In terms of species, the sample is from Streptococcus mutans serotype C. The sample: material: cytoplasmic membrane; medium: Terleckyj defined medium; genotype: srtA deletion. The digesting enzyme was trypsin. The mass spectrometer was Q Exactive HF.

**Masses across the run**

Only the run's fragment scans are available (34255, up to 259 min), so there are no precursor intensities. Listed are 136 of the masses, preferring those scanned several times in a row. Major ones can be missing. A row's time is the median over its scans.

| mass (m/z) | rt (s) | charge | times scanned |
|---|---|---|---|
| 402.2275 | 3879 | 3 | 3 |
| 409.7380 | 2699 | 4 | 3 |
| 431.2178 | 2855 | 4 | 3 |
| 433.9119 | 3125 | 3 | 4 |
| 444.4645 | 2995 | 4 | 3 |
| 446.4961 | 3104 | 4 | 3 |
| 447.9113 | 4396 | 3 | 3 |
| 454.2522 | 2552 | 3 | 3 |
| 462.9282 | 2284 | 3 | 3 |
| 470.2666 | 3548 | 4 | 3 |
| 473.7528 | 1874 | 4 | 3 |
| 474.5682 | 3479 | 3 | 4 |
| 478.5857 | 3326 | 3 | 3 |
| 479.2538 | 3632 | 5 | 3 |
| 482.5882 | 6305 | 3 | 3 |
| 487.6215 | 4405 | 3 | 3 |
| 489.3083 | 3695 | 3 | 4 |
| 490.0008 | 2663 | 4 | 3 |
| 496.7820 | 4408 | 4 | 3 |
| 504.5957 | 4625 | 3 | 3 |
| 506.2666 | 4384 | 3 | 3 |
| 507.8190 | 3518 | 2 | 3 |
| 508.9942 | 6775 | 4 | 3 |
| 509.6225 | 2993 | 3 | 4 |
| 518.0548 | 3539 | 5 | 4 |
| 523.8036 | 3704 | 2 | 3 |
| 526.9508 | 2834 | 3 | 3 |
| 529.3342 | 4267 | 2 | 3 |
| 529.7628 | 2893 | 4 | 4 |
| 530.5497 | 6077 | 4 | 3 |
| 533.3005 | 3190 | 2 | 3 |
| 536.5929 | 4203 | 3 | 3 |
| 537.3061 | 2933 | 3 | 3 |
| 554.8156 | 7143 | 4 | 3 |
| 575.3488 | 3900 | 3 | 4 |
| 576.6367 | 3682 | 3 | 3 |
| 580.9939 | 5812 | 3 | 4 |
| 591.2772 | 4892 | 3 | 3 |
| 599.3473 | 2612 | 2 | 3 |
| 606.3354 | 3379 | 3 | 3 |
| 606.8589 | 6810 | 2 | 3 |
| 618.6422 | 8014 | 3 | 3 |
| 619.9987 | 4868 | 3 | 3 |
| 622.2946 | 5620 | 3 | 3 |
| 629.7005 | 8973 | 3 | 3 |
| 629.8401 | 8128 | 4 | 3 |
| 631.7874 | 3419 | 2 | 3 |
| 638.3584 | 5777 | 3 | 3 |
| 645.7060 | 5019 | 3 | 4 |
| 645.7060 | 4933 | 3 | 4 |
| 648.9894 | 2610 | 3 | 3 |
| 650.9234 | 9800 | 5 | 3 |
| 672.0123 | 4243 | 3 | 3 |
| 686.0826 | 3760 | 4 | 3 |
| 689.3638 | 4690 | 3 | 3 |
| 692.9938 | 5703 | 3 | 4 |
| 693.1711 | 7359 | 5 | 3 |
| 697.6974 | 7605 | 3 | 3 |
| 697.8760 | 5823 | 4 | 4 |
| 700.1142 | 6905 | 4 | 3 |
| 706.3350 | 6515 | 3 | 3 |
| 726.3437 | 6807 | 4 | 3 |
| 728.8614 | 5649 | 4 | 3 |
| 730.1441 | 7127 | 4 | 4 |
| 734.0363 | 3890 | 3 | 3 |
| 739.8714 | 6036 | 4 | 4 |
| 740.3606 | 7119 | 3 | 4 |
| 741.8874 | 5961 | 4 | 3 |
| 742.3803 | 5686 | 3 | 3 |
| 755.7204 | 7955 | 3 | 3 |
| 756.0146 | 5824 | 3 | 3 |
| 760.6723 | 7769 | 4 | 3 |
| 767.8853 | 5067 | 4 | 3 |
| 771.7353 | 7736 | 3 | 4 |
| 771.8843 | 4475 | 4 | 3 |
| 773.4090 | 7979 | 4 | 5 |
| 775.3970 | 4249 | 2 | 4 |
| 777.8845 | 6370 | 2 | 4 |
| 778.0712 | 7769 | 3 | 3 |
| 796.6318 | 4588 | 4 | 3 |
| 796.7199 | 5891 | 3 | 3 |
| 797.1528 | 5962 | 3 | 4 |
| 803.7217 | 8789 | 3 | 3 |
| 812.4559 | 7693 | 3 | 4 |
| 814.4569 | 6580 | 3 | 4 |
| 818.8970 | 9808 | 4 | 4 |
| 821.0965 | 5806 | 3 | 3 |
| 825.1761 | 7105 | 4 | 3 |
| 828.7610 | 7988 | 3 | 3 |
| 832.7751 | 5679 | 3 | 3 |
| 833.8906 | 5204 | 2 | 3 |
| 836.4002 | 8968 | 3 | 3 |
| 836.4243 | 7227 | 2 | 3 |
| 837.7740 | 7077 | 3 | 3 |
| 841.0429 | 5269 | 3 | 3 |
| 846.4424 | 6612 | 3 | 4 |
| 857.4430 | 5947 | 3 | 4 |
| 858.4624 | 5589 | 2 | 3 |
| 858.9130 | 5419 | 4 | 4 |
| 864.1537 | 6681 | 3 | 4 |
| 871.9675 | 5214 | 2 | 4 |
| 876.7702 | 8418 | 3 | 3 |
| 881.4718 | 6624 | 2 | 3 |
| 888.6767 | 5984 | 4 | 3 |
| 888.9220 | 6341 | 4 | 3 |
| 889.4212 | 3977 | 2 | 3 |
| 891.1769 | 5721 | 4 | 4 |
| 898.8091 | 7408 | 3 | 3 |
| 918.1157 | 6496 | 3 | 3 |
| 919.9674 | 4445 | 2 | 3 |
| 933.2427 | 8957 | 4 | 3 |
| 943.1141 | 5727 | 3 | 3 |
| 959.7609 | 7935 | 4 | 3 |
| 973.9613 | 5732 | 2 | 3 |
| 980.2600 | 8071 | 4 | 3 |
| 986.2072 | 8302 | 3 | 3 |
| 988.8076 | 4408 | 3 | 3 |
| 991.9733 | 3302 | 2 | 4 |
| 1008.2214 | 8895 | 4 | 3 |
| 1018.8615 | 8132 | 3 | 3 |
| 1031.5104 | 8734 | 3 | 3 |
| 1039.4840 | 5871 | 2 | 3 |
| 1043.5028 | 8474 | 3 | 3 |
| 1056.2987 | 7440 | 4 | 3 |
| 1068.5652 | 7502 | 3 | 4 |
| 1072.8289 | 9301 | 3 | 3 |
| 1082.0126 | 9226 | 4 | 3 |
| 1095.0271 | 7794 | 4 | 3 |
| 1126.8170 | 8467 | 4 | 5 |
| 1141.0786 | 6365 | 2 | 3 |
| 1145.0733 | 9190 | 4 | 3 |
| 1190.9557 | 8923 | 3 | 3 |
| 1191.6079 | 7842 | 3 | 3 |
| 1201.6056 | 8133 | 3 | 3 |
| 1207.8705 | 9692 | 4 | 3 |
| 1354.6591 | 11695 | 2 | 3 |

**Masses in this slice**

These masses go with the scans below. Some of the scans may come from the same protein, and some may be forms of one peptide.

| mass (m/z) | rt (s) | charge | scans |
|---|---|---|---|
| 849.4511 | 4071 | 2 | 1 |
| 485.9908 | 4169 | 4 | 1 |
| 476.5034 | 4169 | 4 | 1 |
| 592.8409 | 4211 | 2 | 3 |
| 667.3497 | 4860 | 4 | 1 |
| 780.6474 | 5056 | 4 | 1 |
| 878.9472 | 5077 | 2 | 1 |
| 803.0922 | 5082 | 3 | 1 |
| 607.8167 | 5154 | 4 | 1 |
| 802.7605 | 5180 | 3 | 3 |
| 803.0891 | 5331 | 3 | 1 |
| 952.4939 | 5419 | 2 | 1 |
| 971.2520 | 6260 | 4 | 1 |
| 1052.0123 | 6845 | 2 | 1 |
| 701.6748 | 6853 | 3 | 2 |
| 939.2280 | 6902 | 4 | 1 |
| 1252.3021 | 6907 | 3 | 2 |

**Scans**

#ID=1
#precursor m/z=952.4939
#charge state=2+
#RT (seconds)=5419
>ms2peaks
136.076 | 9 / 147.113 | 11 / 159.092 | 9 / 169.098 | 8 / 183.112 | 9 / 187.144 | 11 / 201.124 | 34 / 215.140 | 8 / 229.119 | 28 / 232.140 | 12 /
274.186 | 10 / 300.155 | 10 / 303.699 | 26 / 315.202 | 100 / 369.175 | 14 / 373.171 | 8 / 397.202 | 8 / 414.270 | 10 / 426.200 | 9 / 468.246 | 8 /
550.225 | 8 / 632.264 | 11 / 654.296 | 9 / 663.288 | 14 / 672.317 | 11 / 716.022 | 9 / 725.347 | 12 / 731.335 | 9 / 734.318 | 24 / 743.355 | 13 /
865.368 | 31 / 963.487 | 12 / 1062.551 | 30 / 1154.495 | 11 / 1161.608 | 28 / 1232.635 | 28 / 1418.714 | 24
Likeliest peptide: N[Deamidated]LASVDAAVVNNSYAVPAK [very strong]
Protein: Lipoprotein (IGS65_008920, A0AAX1K2N1)
Assignments:
immonium Y: 136.076
y1: 147.113
internal-PA: 169.098
a2: 201.124
b2: 229.119
b3: 300.155
y3: 315.202
b4-H2O: 369.175
internal-ASVD: 373.171
y4: 414.270
b5-H2O: 468.246
b7: 672.317
b8-H2O: 725.347
b8: 743.355
y9: 963.487
y10: 1062.551
y14: 1418.714

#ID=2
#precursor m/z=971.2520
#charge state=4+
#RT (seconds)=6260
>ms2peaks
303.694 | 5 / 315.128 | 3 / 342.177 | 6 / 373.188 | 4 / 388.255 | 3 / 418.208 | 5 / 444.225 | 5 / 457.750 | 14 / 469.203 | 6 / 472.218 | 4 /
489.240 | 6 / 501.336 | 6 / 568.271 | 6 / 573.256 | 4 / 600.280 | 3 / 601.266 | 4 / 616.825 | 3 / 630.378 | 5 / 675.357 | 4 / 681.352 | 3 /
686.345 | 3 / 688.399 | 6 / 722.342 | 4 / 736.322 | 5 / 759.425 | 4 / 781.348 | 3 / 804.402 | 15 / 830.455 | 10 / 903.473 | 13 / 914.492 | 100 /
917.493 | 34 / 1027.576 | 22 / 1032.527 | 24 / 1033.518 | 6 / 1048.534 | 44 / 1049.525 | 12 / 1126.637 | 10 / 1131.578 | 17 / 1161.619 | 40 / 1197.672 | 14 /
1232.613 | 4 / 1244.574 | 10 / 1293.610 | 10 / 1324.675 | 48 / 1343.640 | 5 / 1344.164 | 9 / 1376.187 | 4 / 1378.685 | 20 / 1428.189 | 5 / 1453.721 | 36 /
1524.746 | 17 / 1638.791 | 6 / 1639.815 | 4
Likeliest peptide: KISTSASEVEVTSDESTIEQIDHVVAVLPENQVLSK [strong]
Protein: YbbR-like domain-containing protein (SMU_1427c, Q8DTC5)
Assignments:
internal-NQV: 342.177
y8(2+): 457.750
internal-PENQ: 469.203
internal-PENQV: 568.271
b12(2+): 616.825
b7: 675.357
internal-PENQVL: 681.352
y6: 688.399
b8: 804.402
b9: 903.473
y8: 914.492
y9: 1027.576
b10: 1032.527
y10: 1126.637
b11: 1131.578
y11: 1197.672
b12: 1232.613
b24(2+): 1293.610
y25(2+): 1376.187
b26(2+): 1378.685
b27(2+): 1428.189
b29-NH3(2+): 1524.746
y30-H2O(2+): 1638.791

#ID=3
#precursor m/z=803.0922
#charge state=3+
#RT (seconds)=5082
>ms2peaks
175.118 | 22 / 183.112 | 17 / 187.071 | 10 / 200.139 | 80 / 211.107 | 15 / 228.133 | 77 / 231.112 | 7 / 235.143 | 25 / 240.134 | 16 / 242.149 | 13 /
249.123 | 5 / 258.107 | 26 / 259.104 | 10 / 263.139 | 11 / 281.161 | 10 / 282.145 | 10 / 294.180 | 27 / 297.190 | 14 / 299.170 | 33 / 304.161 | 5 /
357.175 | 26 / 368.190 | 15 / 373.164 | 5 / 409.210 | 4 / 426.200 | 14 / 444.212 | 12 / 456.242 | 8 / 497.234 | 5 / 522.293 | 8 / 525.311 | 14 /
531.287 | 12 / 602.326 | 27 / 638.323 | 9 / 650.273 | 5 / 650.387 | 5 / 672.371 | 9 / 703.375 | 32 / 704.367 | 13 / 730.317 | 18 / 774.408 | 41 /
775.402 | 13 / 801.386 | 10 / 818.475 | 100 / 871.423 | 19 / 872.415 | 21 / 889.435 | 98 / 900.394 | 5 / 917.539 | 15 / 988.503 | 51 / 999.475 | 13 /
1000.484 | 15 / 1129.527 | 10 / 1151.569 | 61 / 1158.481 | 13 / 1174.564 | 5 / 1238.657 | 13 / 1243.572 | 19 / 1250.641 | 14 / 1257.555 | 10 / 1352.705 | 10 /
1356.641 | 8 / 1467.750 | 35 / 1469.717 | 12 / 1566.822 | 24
Against scan 1, the neutral mass is about 503.28 Da heavier. Shifted by that mass: that scan's y1 to 650.387 (y5 here), y3 to 818.475 (y7 here), y4 to 917.539 (y8 here).
Likeliest peptide: NLASVDAAVVN[Deamidated]NSYAVPAKIDFK [moderate]; or NLASVDAAVVNN[Deamidated]SYAVPAKIDFK [very weak]; or NLASVDAAVVNNSYAVPAKIDFK isolated at M+1 [very weak]
Protein: Lipoprotein (IGS65_008920, A0AAX1K2N1)
Assignments for the first candidate:
internal-DA: 187.071
a2: 200.139
b2-NH3: 211.107
b2: 228.133
internal-AAV: 242.149
internal-DAA: 258.107
b3-H2O: 281.161
b3-NH3: 282.145
y2: 294.180
internal-PAK: 297.190
b3: 299.170
internal-VDAA: 357.175
b4-H2O: 368.190
y3: 409.210
y4: 522.293
y5: 650.387
internal-PAKIDF: 672.371
y14-NH3(2+): 775.402
y7: 818.475
y8: 917.539
b12-H2O: 1151.569
y11: 1238.657
y12: 1352.705
y13: 1467.750
y14: 1566.822

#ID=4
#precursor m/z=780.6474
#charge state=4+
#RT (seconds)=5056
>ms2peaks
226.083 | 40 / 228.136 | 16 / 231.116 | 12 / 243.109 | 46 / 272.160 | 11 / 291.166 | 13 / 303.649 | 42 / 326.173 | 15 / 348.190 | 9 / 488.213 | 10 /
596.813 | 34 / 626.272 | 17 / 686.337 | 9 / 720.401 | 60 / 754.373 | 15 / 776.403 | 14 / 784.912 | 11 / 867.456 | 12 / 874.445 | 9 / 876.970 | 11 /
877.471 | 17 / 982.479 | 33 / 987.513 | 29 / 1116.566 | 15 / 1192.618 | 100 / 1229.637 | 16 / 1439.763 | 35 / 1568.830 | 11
Likeliest peptide: NQTTGLLQTYNHTLENVPIDIKYDSNK [strong]
Protein: YbbR-like domain-containing protein (SMU_1427c, Q8DTC5)
Assignments:
b2-NH3: 226.083
b2: 243.109
internal-TGL: 272.160
internal-PID: 326.173
y3: 348.190
y10(2+): 596.813
y5: 626.272
b12(2+): 686.337
y6: 754.373
y7: 867.456
y8: 982.479
y10: 1192.618

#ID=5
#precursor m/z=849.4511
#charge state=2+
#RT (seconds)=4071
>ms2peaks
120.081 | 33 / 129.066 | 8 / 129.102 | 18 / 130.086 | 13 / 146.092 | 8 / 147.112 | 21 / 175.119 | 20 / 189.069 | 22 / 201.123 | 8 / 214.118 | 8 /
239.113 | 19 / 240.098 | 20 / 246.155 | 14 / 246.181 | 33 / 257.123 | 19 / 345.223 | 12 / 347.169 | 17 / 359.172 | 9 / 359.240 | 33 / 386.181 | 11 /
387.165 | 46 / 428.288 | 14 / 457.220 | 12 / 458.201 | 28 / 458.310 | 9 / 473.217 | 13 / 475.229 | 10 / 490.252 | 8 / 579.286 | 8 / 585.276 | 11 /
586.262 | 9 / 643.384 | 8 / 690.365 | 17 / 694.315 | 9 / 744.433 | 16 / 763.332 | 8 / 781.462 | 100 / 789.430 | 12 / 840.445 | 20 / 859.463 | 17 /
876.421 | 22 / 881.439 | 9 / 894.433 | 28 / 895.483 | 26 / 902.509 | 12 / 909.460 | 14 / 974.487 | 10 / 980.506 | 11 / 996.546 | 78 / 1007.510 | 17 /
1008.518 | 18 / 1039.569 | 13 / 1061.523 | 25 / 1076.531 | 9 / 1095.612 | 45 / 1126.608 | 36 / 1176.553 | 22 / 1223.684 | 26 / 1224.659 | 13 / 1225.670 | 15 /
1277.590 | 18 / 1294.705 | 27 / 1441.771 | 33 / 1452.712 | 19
Likeliest peptide: GMVNAVSHLVTVEDVK [very strong]
Protein: Large ribosomal subunit protein uL30 (rpmD, Q8DS30)
Assignments:
y1-H2O: 129.102
y1-NH3: 130.086
y1: 147.112
b2: 189.069
y2: 246.181
b5: 473.217
y4: 490.252
y6: 690.365
y7: 789.430
p-H2O(2+): 840.445
y8: 902.509
b9: 909.460
b10: 1008.518
y9: 1039.569
y10: 1126.608
y11: 1225.670
b14: 1452.712
Likely co-fragmented peptide: QQFAQVTNPPIDAIR (2+), giving y1 175.119, b2 257.123, y3 359.240, b4 475.229, y9 996.546, y10 1095.612, y12 1294.705, y13 1441.771

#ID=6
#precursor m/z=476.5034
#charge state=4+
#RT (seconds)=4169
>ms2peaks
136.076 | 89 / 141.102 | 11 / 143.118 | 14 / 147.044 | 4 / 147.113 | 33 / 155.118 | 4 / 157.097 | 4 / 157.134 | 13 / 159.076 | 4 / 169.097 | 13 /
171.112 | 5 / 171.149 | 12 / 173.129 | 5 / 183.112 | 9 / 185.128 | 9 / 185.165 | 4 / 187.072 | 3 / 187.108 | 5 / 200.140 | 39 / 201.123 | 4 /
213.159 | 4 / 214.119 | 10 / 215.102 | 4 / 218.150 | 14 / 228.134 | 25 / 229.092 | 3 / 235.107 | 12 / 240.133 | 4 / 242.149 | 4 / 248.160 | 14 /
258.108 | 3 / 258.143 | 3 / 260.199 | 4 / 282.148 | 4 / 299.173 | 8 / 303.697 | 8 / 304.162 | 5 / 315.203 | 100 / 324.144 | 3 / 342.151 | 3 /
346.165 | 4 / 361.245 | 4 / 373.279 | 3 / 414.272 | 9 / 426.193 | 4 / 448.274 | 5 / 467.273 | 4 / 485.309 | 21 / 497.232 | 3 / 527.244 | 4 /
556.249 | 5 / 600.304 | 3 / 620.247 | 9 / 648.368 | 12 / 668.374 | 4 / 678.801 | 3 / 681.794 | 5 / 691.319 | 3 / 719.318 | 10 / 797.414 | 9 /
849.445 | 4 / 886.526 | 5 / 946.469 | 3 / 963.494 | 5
Compared with scan 1, this peptide measures about 0.99 Da lighter. Shared peaks include scan 1's y1, y3, y4 and y9. Moved by the same mass: scan 1's b2 to 228.134, b3 to 299.173.
Likeliest peptide: NLASVDAAVVNNSYAVPAK [very strong]
Protein: Lipoprotein (IGS65_008920, A0AAX1K2N1)
Assignments:
immonium Y: 136.076
internal-PA-CO: 141.102
internal-AV-CO: 143.118
y1: 147.113
internal-LA-CO: 157.134
internal-AS: 159.076
internal-PA: 169.097
internal-AV: 171.112
internal-LA: 185.128
internal-DA: 187.072
internal-SV: 187.108
a2: 200.140
y2-NH3: 201.123
internal-VN: 214.119
internal-VD: 215.102
y2: 218.150
b2: 228.134
internal-NN: 229.092
internal-YA: 235.107
internal-ASV-H2O: 240.133
internal-AAV: 242.149
internal-DAA: 258.108
internal-ASV: 258.143
b3-NH3: 282.148
b3: 299.173
y3: 315.203
y4: 414.272
y5: 485.309
b6: 600.304
y6: 648.368
y8: 849.445
y9-NH3: 946.469
y9: 963.494

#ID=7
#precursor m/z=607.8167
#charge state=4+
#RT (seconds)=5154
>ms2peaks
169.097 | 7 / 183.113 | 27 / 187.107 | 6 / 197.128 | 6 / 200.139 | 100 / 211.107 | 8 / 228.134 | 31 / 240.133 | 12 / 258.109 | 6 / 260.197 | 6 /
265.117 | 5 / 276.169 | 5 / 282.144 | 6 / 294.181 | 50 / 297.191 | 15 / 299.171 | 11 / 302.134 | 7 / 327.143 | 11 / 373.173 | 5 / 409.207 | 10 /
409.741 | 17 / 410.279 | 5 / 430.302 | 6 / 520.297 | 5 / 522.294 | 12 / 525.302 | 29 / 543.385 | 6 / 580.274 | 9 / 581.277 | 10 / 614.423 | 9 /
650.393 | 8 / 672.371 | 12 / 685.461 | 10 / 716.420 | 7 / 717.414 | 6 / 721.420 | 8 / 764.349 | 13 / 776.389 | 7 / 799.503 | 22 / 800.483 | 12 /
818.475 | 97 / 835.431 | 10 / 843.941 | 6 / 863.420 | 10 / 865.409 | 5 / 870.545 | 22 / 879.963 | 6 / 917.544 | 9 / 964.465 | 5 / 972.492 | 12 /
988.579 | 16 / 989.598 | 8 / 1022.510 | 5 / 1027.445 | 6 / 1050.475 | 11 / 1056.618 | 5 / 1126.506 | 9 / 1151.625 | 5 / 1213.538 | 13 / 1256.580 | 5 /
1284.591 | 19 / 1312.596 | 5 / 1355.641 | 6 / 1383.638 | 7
Likeliest peptide: NLASVDAAVVNNSYAVPAKIDFK with a sodium ion in place of a proton (+21.982 Da) (unlocalised) [strong]
Protein: Lipoprotein (IGS65_008920, A0AAX1K2N1)
Assignments:
internal-PA: 169.097
internal-SV: 187.107
internal-VP: 197.128
a2: 200.139
b2-NH3: 211.107
b2: 228.134
y2-H2O: 276.169
b3-NH3: 282.144
y2: 294.181
internal-PAK: 297.191
b3: 299.171
y3: 409.207
y7(2+): 409.741
y4: 522.294
internal-PAKID: 525.302
internal-PAKIDF: 672.371
y6: 721.420
b8: 764.349
y7: 818.475
a9: 835.431
b9: 863.420
y8: 917.544
y18(2+): 972.492
y9: 988.579

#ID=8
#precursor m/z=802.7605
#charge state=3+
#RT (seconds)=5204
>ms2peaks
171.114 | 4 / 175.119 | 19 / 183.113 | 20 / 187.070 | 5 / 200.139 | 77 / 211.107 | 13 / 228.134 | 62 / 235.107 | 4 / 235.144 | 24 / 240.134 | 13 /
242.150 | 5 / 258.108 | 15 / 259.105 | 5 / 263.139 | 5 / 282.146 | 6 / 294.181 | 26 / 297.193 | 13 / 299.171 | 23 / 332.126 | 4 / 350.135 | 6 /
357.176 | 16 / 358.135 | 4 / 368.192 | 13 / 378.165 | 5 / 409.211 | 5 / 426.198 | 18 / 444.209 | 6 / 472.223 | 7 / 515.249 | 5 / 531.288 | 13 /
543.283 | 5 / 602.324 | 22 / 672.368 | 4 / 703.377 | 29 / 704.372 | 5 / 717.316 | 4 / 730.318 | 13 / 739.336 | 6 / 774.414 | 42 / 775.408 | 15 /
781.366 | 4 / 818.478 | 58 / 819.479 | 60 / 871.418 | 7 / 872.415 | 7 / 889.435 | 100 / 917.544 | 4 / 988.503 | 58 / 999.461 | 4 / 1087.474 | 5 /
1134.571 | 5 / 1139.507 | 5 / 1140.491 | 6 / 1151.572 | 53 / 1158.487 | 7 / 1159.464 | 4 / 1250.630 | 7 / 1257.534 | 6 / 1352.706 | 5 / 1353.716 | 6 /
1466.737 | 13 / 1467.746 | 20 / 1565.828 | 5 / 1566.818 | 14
Against scan 7, the neutral mass is about 21.98 Da lighter. The peaks in common include scan 7's b2, b3, y2, y3, y7 and y8.
Likeliest peptide: NLASVDAAVVNNSYAVPAKIDFK [strong]
Protein: Lipoprotein (IGS65_008920, A0AAX1K2N1)
Assignments:
a2: 200.139
b2-NH3: 211.107
b2: 228.134
internal-AAV: 242.150
internal-DAA: 258.108
b3-NH3: 282.146
y2: 294.181
internal-PAK: 297.193
b3: 299.171
internal-VDAA: 357.176
b4-H2O: 368.192
y3: 409.211
internal-PAKIDF: 672.368
y14-H2O(2+): 774.414
y7: 818.478
y7+i: 819.479
y8: 917.544
b12-NH3: 1151.572
y12: 1352.706
y12+i: 1353.716
y14: 1565.828

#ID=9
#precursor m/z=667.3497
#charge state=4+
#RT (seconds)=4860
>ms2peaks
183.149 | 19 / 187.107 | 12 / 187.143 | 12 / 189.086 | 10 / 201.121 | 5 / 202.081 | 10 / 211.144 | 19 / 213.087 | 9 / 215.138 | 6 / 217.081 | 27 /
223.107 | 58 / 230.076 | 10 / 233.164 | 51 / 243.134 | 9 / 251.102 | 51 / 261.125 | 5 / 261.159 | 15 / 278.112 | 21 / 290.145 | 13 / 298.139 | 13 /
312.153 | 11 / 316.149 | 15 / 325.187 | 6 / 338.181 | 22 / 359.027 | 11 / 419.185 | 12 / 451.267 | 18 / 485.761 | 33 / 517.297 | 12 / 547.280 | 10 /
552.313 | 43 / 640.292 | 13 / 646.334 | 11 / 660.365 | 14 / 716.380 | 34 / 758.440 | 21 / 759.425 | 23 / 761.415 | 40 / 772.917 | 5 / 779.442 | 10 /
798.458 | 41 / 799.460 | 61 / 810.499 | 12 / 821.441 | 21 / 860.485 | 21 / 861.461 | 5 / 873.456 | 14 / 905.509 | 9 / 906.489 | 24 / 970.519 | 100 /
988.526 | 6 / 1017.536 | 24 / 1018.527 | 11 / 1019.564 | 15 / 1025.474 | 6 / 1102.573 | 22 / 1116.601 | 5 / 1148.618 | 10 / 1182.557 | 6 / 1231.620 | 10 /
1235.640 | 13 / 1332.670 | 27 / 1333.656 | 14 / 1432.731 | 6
Likeliest peptide: FIETVGTYNPLVTENQVTLKEDR [very strong]
Protein: Small ribosomal subunit protein bS16 (rpsP, Q8DUN9)
Assignments:
a2: 233.164
b2: 261.159
y2: 290.145
internal-NPL: 325.187
y3: 419.185
y8-H2O(2+): 485.761
y4: 547.280
y5: 660.365
y12(2+): 716.380
y6: 761.415
y13(2+): 772.917
y14(2+): 821.441
y7: 860.485
y8-H2O: 970.519
y8: 988.526
b9: 1025.474
y9: 1102.573
y10: 1231.620
b11: 1235.640
y11: 1332.670

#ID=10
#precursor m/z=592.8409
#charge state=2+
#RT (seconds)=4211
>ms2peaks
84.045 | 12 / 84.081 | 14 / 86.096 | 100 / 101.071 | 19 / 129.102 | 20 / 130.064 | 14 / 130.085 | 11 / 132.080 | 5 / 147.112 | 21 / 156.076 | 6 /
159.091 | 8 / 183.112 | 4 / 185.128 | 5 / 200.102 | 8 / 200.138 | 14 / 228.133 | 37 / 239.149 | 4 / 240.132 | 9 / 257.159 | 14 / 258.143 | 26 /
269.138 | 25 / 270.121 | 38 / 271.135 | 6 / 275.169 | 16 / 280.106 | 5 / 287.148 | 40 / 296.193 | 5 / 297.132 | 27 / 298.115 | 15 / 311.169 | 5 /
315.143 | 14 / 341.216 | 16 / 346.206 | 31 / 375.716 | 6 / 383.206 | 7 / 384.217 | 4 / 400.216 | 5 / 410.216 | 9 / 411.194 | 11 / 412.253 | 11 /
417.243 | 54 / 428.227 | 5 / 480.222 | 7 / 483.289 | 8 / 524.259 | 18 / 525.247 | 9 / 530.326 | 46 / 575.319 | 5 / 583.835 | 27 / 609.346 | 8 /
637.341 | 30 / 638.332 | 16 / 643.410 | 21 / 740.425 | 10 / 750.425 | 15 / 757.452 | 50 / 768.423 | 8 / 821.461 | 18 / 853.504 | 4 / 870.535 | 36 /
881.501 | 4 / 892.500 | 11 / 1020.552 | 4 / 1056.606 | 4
Likeliest peptide: QWINIIAAQK [very strong]
Protein: Lipoprotein (IGS65_008920, A0AAX1K2N1)
Assignments:
immonium Q-NH3: 84.045
immonium K-NH3: 84.081
immonium L/I: 86.096
a1: 101.071
y1-H2O: 129.102
y1-NH3: 130.085
y1: 147.112
immonium W: 159.091
internal-IA: 185.128
internal-AQ: 200.102
internal-IN-CO: 200.138
internal-IN: 228.133
y2-H2O: 257.159
y2-NH3: 258.143
y2: 275.169
a2: 287.148
b2-H2O: 297.132
b2-NH3: 298.115
b2: 315.143
internal-INI: 341.216
y3: 346.206
y4-NH3: 400.216
b3-H2O: 410.216
internal-NIIA: 412.253
y4: 417.243
b3: 428.227
b4-H2O: 524.259
b4-NH3: 525.247
y5: 530.326
p-H2O(2+): 583.835
b5-H2O: 637.341
b5-NH3: 638.332
y6: 643.410
y7-NH3: 740.425
b6-H2O: 750.425
y7: 757.452
b7-H2O: 821.461
y8-NH3: 853.504
y8: 870.535
b8-H2O: 892.500
b9-H2O: 1020.552
y9: 1056.606

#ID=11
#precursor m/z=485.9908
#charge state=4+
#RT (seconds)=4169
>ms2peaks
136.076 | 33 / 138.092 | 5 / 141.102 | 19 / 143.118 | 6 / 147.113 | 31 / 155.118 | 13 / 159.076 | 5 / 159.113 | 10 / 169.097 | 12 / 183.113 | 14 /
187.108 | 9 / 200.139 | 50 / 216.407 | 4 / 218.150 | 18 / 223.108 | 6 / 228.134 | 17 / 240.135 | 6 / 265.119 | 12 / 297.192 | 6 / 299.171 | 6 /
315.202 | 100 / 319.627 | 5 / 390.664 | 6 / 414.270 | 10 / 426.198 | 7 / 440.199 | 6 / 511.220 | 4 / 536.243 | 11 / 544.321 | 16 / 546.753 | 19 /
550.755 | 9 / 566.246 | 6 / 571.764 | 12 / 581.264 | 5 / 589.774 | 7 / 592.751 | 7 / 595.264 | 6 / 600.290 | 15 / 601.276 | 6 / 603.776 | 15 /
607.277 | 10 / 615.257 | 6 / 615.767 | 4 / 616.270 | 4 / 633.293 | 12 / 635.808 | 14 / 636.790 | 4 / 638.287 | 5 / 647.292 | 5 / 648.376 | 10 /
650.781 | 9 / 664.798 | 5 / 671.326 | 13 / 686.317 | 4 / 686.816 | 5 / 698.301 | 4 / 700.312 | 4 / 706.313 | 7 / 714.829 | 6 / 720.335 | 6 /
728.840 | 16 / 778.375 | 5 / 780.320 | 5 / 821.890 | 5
Likeliest peptide: unidentified

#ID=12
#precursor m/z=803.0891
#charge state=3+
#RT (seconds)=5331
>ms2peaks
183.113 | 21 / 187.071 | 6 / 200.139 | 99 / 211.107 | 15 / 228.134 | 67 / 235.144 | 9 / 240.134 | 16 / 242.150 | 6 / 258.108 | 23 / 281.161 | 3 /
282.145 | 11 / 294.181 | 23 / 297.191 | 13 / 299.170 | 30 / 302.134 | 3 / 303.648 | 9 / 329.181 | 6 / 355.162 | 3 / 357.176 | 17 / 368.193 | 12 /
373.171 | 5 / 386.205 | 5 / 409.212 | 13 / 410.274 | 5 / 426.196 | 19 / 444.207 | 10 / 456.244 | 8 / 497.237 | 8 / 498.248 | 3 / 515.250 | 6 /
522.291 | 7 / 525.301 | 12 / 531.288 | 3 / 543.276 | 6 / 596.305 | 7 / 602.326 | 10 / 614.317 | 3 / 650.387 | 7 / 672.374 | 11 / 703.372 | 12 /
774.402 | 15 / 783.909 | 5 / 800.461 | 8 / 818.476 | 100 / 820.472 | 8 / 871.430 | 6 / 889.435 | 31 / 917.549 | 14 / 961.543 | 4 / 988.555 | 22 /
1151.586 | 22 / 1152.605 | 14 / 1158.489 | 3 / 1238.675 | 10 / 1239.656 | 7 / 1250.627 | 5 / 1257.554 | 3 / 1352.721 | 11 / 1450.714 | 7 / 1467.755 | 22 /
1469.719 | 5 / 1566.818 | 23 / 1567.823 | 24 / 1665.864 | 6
Compared with scan 8, this peptide measures about 0.99 Da heavier. Recurring here: that scan's b2, b3, y2, y3, y7, y8 and y12. Shifted by that mass: that scan's y14 to 1566.818.
Likeliest peptide: NLASVDAAVVN[Deamidated]NSYAVPAKIDFK [strong]; or NLASVDAAVVNN[Deamidated]SYAVPAKIDFK [very weak]
The site of the modification is ambiguous.
Protein: Lipoprotein (IGS65_008920, A0AAX1K2N1)
Assignments for the first candidate:
internal-DA: 187.071
a2: 200.139
b2-NH3: 211.107
b2: 228.134
internal-AAV: 242.150
internal-DAA: 258.108
b3-H2O: 281.161
b3-NH3: 282.145
y2: 294.181
internal-PAK: 297.191
b3: 299.170
internal-SVD: 302.134
internal-VDAA: 357.176
b4-H2O: 368.193
internal-ASVD: 373.171
b4: 386.205
y3: 409.212
internal-PAKI: 410.274
y4: 522.291
internal-PAKID: 525.301
y5: 650.387
internal-PAKIDF: 672.374
y14(2+): 783.909
y7-H2O: 800.461
y7: 818.476
y8: 917.549
y11: 1238.675
y12: 1352.721
y13-NH3: 1450.714
y13: 1467.755
y14: 1566.818
y14+i: 1567.823
y15: 1665.864

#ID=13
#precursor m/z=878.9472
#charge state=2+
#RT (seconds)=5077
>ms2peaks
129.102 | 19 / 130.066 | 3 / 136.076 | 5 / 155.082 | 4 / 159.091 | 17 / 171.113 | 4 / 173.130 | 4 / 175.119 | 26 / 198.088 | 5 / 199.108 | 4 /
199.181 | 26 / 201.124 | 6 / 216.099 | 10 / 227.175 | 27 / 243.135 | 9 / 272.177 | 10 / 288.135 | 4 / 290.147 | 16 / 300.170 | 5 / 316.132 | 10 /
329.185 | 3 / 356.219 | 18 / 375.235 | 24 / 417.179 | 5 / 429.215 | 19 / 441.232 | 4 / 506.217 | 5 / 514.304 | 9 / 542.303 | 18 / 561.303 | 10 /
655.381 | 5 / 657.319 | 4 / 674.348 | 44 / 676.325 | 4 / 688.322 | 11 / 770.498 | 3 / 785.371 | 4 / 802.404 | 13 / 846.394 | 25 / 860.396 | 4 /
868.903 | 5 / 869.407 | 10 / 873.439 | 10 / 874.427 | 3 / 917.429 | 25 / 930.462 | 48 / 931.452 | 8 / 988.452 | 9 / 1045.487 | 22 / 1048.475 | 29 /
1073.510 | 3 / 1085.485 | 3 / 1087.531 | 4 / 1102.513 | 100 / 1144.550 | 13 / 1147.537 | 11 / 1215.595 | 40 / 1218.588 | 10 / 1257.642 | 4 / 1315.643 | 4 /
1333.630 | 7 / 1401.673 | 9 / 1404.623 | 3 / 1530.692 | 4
Likeliest peptide: ILEWLGN[Deamidated]GAQPSDTVR [very strong]
Protein: Small ribosomal subunit protein bS16 (rpsP, Q8DUN9)
Assignments:
immonium W: 159.091
internal-LG: 171.113
internal-TV-CO: 173.130
y1: 175.119
a2: 199.181
internal-TV: 201.124
b2: 227.175
internal-LE: 243.135
internal-WL-CO: 272.177
internal-EW-CO: 288.135
internal-WL: 300.170
internal-EW: 316.132
b3: 356.219
y3: 375.235
internal-LEW: 429.215
b5: 655.381
y6-NH3: 657.319
y6: 674.348
y7-NH3: 785.371
y7: 802.404
y8: 873.439
y9: 930.462
y10: 1045.487
y11-NH3: 1085.485
y11: 1102.513
y12: 1215.595
y13: 1401.673

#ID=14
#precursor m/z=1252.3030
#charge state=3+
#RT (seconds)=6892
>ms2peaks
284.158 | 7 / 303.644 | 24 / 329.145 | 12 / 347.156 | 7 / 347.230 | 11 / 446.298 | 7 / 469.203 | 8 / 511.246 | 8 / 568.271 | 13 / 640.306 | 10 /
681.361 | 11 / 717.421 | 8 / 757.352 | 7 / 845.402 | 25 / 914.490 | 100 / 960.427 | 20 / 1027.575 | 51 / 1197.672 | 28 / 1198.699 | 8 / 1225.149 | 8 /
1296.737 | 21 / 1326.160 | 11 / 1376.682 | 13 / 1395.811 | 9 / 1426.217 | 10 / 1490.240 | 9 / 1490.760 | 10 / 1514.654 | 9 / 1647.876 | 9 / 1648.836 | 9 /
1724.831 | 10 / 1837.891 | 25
Against scan 2, this peptide measures about 127.09 Da lighter. Recurring here: that scan's y8, y9 and y11.
Likeliest peptide: ISTSASEVEVTSDESTIEQ[Deamidated]IDHVVAVLPENQVLSK [weak]; or ISTSASEVEVTSDESTIEQIDHVVAVLPENQVLSK isolated at M+1 [very weak]
Deamidation and a 13C precursor both add about 1 Da.
Protein: YbbR-like domain-containing protein (SMU_1427c, Q8DTC5), if the peptide is right
Assignments for the first candidate:
b3-H2O: 284.158
internal-STSA: 347.156
y3: 347.230
y4: 446.298
internal-PENQ: 469.203
internal-PENQV: 568.271
y8: 914.490
y9: 1027.575
y11: 1197.672
y22(2+): 1225.149
y12: 1296.737
y24(2+): 1326.160
y25(2+): 1376.682
y13: 1395.811
y26(2+): 1426.217
y27(2+): 1490.760
y15: 1647.876

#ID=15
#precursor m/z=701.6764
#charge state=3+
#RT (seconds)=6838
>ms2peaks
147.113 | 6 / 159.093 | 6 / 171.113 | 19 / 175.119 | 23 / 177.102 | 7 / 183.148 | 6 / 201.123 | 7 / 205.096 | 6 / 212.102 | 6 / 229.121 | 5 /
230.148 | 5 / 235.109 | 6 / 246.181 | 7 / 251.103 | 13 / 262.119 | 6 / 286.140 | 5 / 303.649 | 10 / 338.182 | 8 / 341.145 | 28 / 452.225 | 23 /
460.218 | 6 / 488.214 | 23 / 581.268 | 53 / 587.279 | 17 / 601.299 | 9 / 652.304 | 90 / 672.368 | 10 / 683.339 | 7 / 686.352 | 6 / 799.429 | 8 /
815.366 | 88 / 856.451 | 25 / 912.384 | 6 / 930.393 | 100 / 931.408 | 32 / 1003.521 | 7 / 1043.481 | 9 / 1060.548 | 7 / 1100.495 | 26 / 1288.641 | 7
Likeliest peptide: VPNEFIVGFGLDYAENYR [very strong]
Protein: Hypoxanthine-guanine phosphoribosyltransferase (hpt, Q8DWM8)
Assignments:
internal-GL: 171.113
y1: 175.119
internal-GF-CO: 177.102
internal-GF: 205.096
internal-PN: 212.102
internal-YA: 235.109
internal-GFG: 262.119
internal-GLD: 286.140
y2: 338.182
internal-PNE: 341.145
y3: 452.225
internal-PNEF: 488.214
y4: 581.268
b5: 587.279
internal-PNEFI: 601.299
y5: 652.304
b6-NH3: 683.339
b7: 799.429
y6: 815.366
b8: 856.451
y7-H2O: 912.384
y7: 930.393
b9: 1003.521
y8: 1043.481
b10: 1060.548
y9: 1100.495
b12: 1288.641

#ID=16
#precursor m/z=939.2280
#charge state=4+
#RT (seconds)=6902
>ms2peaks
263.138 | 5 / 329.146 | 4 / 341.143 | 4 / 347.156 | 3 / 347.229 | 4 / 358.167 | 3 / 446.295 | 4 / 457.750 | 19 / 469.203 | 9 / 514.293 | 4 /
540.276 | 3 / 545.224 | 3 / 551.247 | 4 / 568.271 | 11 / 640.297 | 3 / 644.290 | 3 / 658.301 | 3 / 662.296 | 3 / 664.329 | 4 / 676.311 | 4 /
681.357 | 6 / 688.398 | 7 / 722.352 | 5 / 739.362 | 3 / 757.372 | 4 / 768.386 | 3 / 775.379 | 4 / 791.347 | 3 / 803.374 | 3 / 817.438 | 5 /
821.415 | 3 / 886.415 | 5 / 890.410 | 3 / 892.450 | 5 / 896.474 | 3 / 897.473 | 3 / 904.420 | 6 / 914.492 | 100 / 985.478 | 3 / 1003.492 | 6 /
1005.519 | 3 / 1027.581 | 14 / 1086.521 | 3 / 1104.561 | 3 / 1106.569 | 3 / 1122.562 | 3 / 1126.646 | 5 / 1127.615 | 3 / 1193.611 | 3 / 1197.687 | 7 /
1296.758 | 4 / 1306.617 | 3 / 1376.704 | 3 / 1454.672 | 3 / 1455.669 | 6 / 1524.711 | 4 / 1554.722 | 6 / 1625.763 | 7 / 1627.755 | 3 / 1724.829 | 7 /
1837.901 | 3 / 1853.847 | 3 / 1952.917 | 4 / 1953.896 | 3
Relative to scan 2, the neutral mass is about 128.10 Da lighter. Recurring here: scan 2's y6, y8, y8(2+), y9, y10 and y11. Moved by the same mass: that scan's b8 to 676.311 (b7 here), b9 to 775.379 (b8 here), b10 to 904.420 (b9 here), b11 to 1003.492 (b10 here).
Likeliest peptide: ISTSASEVEVTSDESTIEQIDHVVAVLPENQVLSK [strong]
Protein: YbbR-like domain-containing protein (SMU_1427c, Q8DTC5)
Assignments:
internal-PEN: 341.143
internal-STSA: 347.156
y3: 347.229
y4: 446.295
y8(2+): 457.750
internal-PENQ: 469.203
y9(2+): 514.293
internal-PENQV: 568.271
b7-H2O: 658.301
b7: 676.311
internal-PENQVL: 681.357
y6: 688.398
b8-H2O: 757.372
b8: 775.379
y7: 817.438
b9-H2O: 886.415
y8-H2O: 896.474
y8-NH3: 897.473
b9: 904.420
y8: 914.492
b10-H2O: 985.478
b10: 1003.492
y9: 1027.581
b11-H2O: 1086.521
b11: 1104.561
y31(3+): 1122.562
y10: 1126.646
y11: 1197.687
y12: 1296.758
b13: 1306.617

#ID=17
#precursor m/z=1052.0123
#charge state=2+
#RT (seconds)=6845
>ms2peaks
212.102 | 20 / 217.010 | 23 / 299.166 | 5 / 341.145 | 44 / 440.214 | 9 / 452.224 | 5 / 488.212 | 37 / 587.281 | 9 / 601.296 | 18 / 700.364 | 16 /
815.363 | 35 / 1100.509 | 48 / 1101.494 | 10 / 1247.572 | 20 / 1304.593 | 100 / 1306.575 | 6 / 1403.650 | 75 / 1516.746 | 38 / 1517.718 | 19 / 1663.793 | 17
The same neutral mass as scan 15, at another charge and at about the same time. Recurring here: that scan's b5, y3, y6 and y9.
Likeliest peptide: VPNEFIVGFGLDYAENYR [strong]
Protein: Hypoxanthine-guanine phosphoribosyltransferase (hpt, Q8DWM8)
Assignments:
internal-PN: 212.102
internal-PNE: 341.145
b4: 440.214
y3: 452.224
internal-PNEF: 488.212
b5: 587.281
internal-PNEFI: 601.296
b6: 700.364
y6: 815.363
y9: 1100.509
y10: 1247.572
y11: 1304.593
y12: 1403.650
y13: 1516.746
y14: 1663.793

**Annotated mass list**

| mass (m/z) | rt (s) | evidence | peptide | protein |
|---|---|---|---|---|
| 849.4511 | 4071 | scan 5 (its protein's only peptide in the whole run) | GMVNAVSHLVTVEDVK | rpmD (rests on one peptide) |
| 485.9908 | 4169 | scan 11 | unlabelled | - |
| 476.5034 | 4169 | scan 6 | NLASVDAAVVNNSYAVPAK | Lipoprotein (A0AAX1K2N1) |
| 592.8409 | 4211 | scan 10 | QWINIIAAQK | Lipoprotein (A0AAX1K2N1) |
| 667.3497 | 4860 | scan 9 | FIETVGTYNPLVTENQVTLKEDR | rpsP |
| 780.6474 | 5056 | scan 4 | NQTTGLLQTYNHTLENVPIDIKYDSNK | YbbR-like domain-containing protein (Q8DTC5) |
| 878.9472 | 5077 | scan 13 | ILEWLGN[Deamidated]GAQPSDTVR | rpsP |
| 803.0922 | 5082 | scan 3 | NLASVDAAVVN[Deamidated]NSYAVPAKIDFK (modification uncertain) | Lipoprotein (A0AAX1K2N1) |
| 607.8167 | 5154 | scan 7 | NLASVDAAVVNNSYAVPAKIDFK + a sodium ion in place of a proton (+21.982 Da) (site open) | Lipoprotein (A0AAX1K2N1) |
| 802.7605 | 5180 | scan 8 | NLASVDAAVVNNSYAVPAKIDFK | Lipoprotein (A0AAX1K2N1) |
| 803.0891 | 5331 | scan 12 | NLASVDAAVVN[Deamidated]NSYAVPAKIDFK (site uncertain) | Lipoprotein (A0AAX1K2N1) |
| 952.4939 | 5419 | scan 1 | N[Deamidated]LASVDAAVVNNSYAVPAK | Lipoprotein (A0AAX1K2N1) |
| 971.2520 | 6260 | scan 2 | KISTSASEVEVTSDESTIEQIDHVVAVLPENQVLSK | YbbR-like domain-containing protein (Q8DTC5) |
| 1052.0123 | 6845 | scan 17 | VPNEFIVGFGLDYAENYR | hpt |
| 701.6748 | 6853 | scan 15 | VPNEFIVGFGLDYAENYR | hpt |
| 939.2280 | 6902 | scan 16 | ISTSASEVEVTSDESTIEQIDHVVAVLPENQVLSK | YbbR-like domain-containing protein (Q8DTC5) |
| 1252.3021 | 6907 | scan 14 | ISTSASEVEVTSDESTIEQ[Deamidated]IDHVVAVLPENQVLSK (uncertain) | YbbR-like domain-containing protein (Q8DTC5), if the peptide is right |

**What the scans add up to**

- Scans 1, 3, 6, 7, 8, 10 and 12: 3 peptides of Lipoprotein (IGS65_008920, A0AAX1K2N1). These scans cover residues 196-218 and 232-241 of its 280 residues.
- Scans 2, 4 and 16: 3 peptides of YbbR-like domain-containing protein (SMU_1427c, Q8DTC5). These scans cover residues 36-62 and 162-197 of its 318 residues. Scan 14 may belong here too.
- Scans 9 and 13: 2 peptides of Small ribosomal subunit protein bS16 (rpsP, Q8DUN9). These scans cover residues 33-71 of its 91 residues.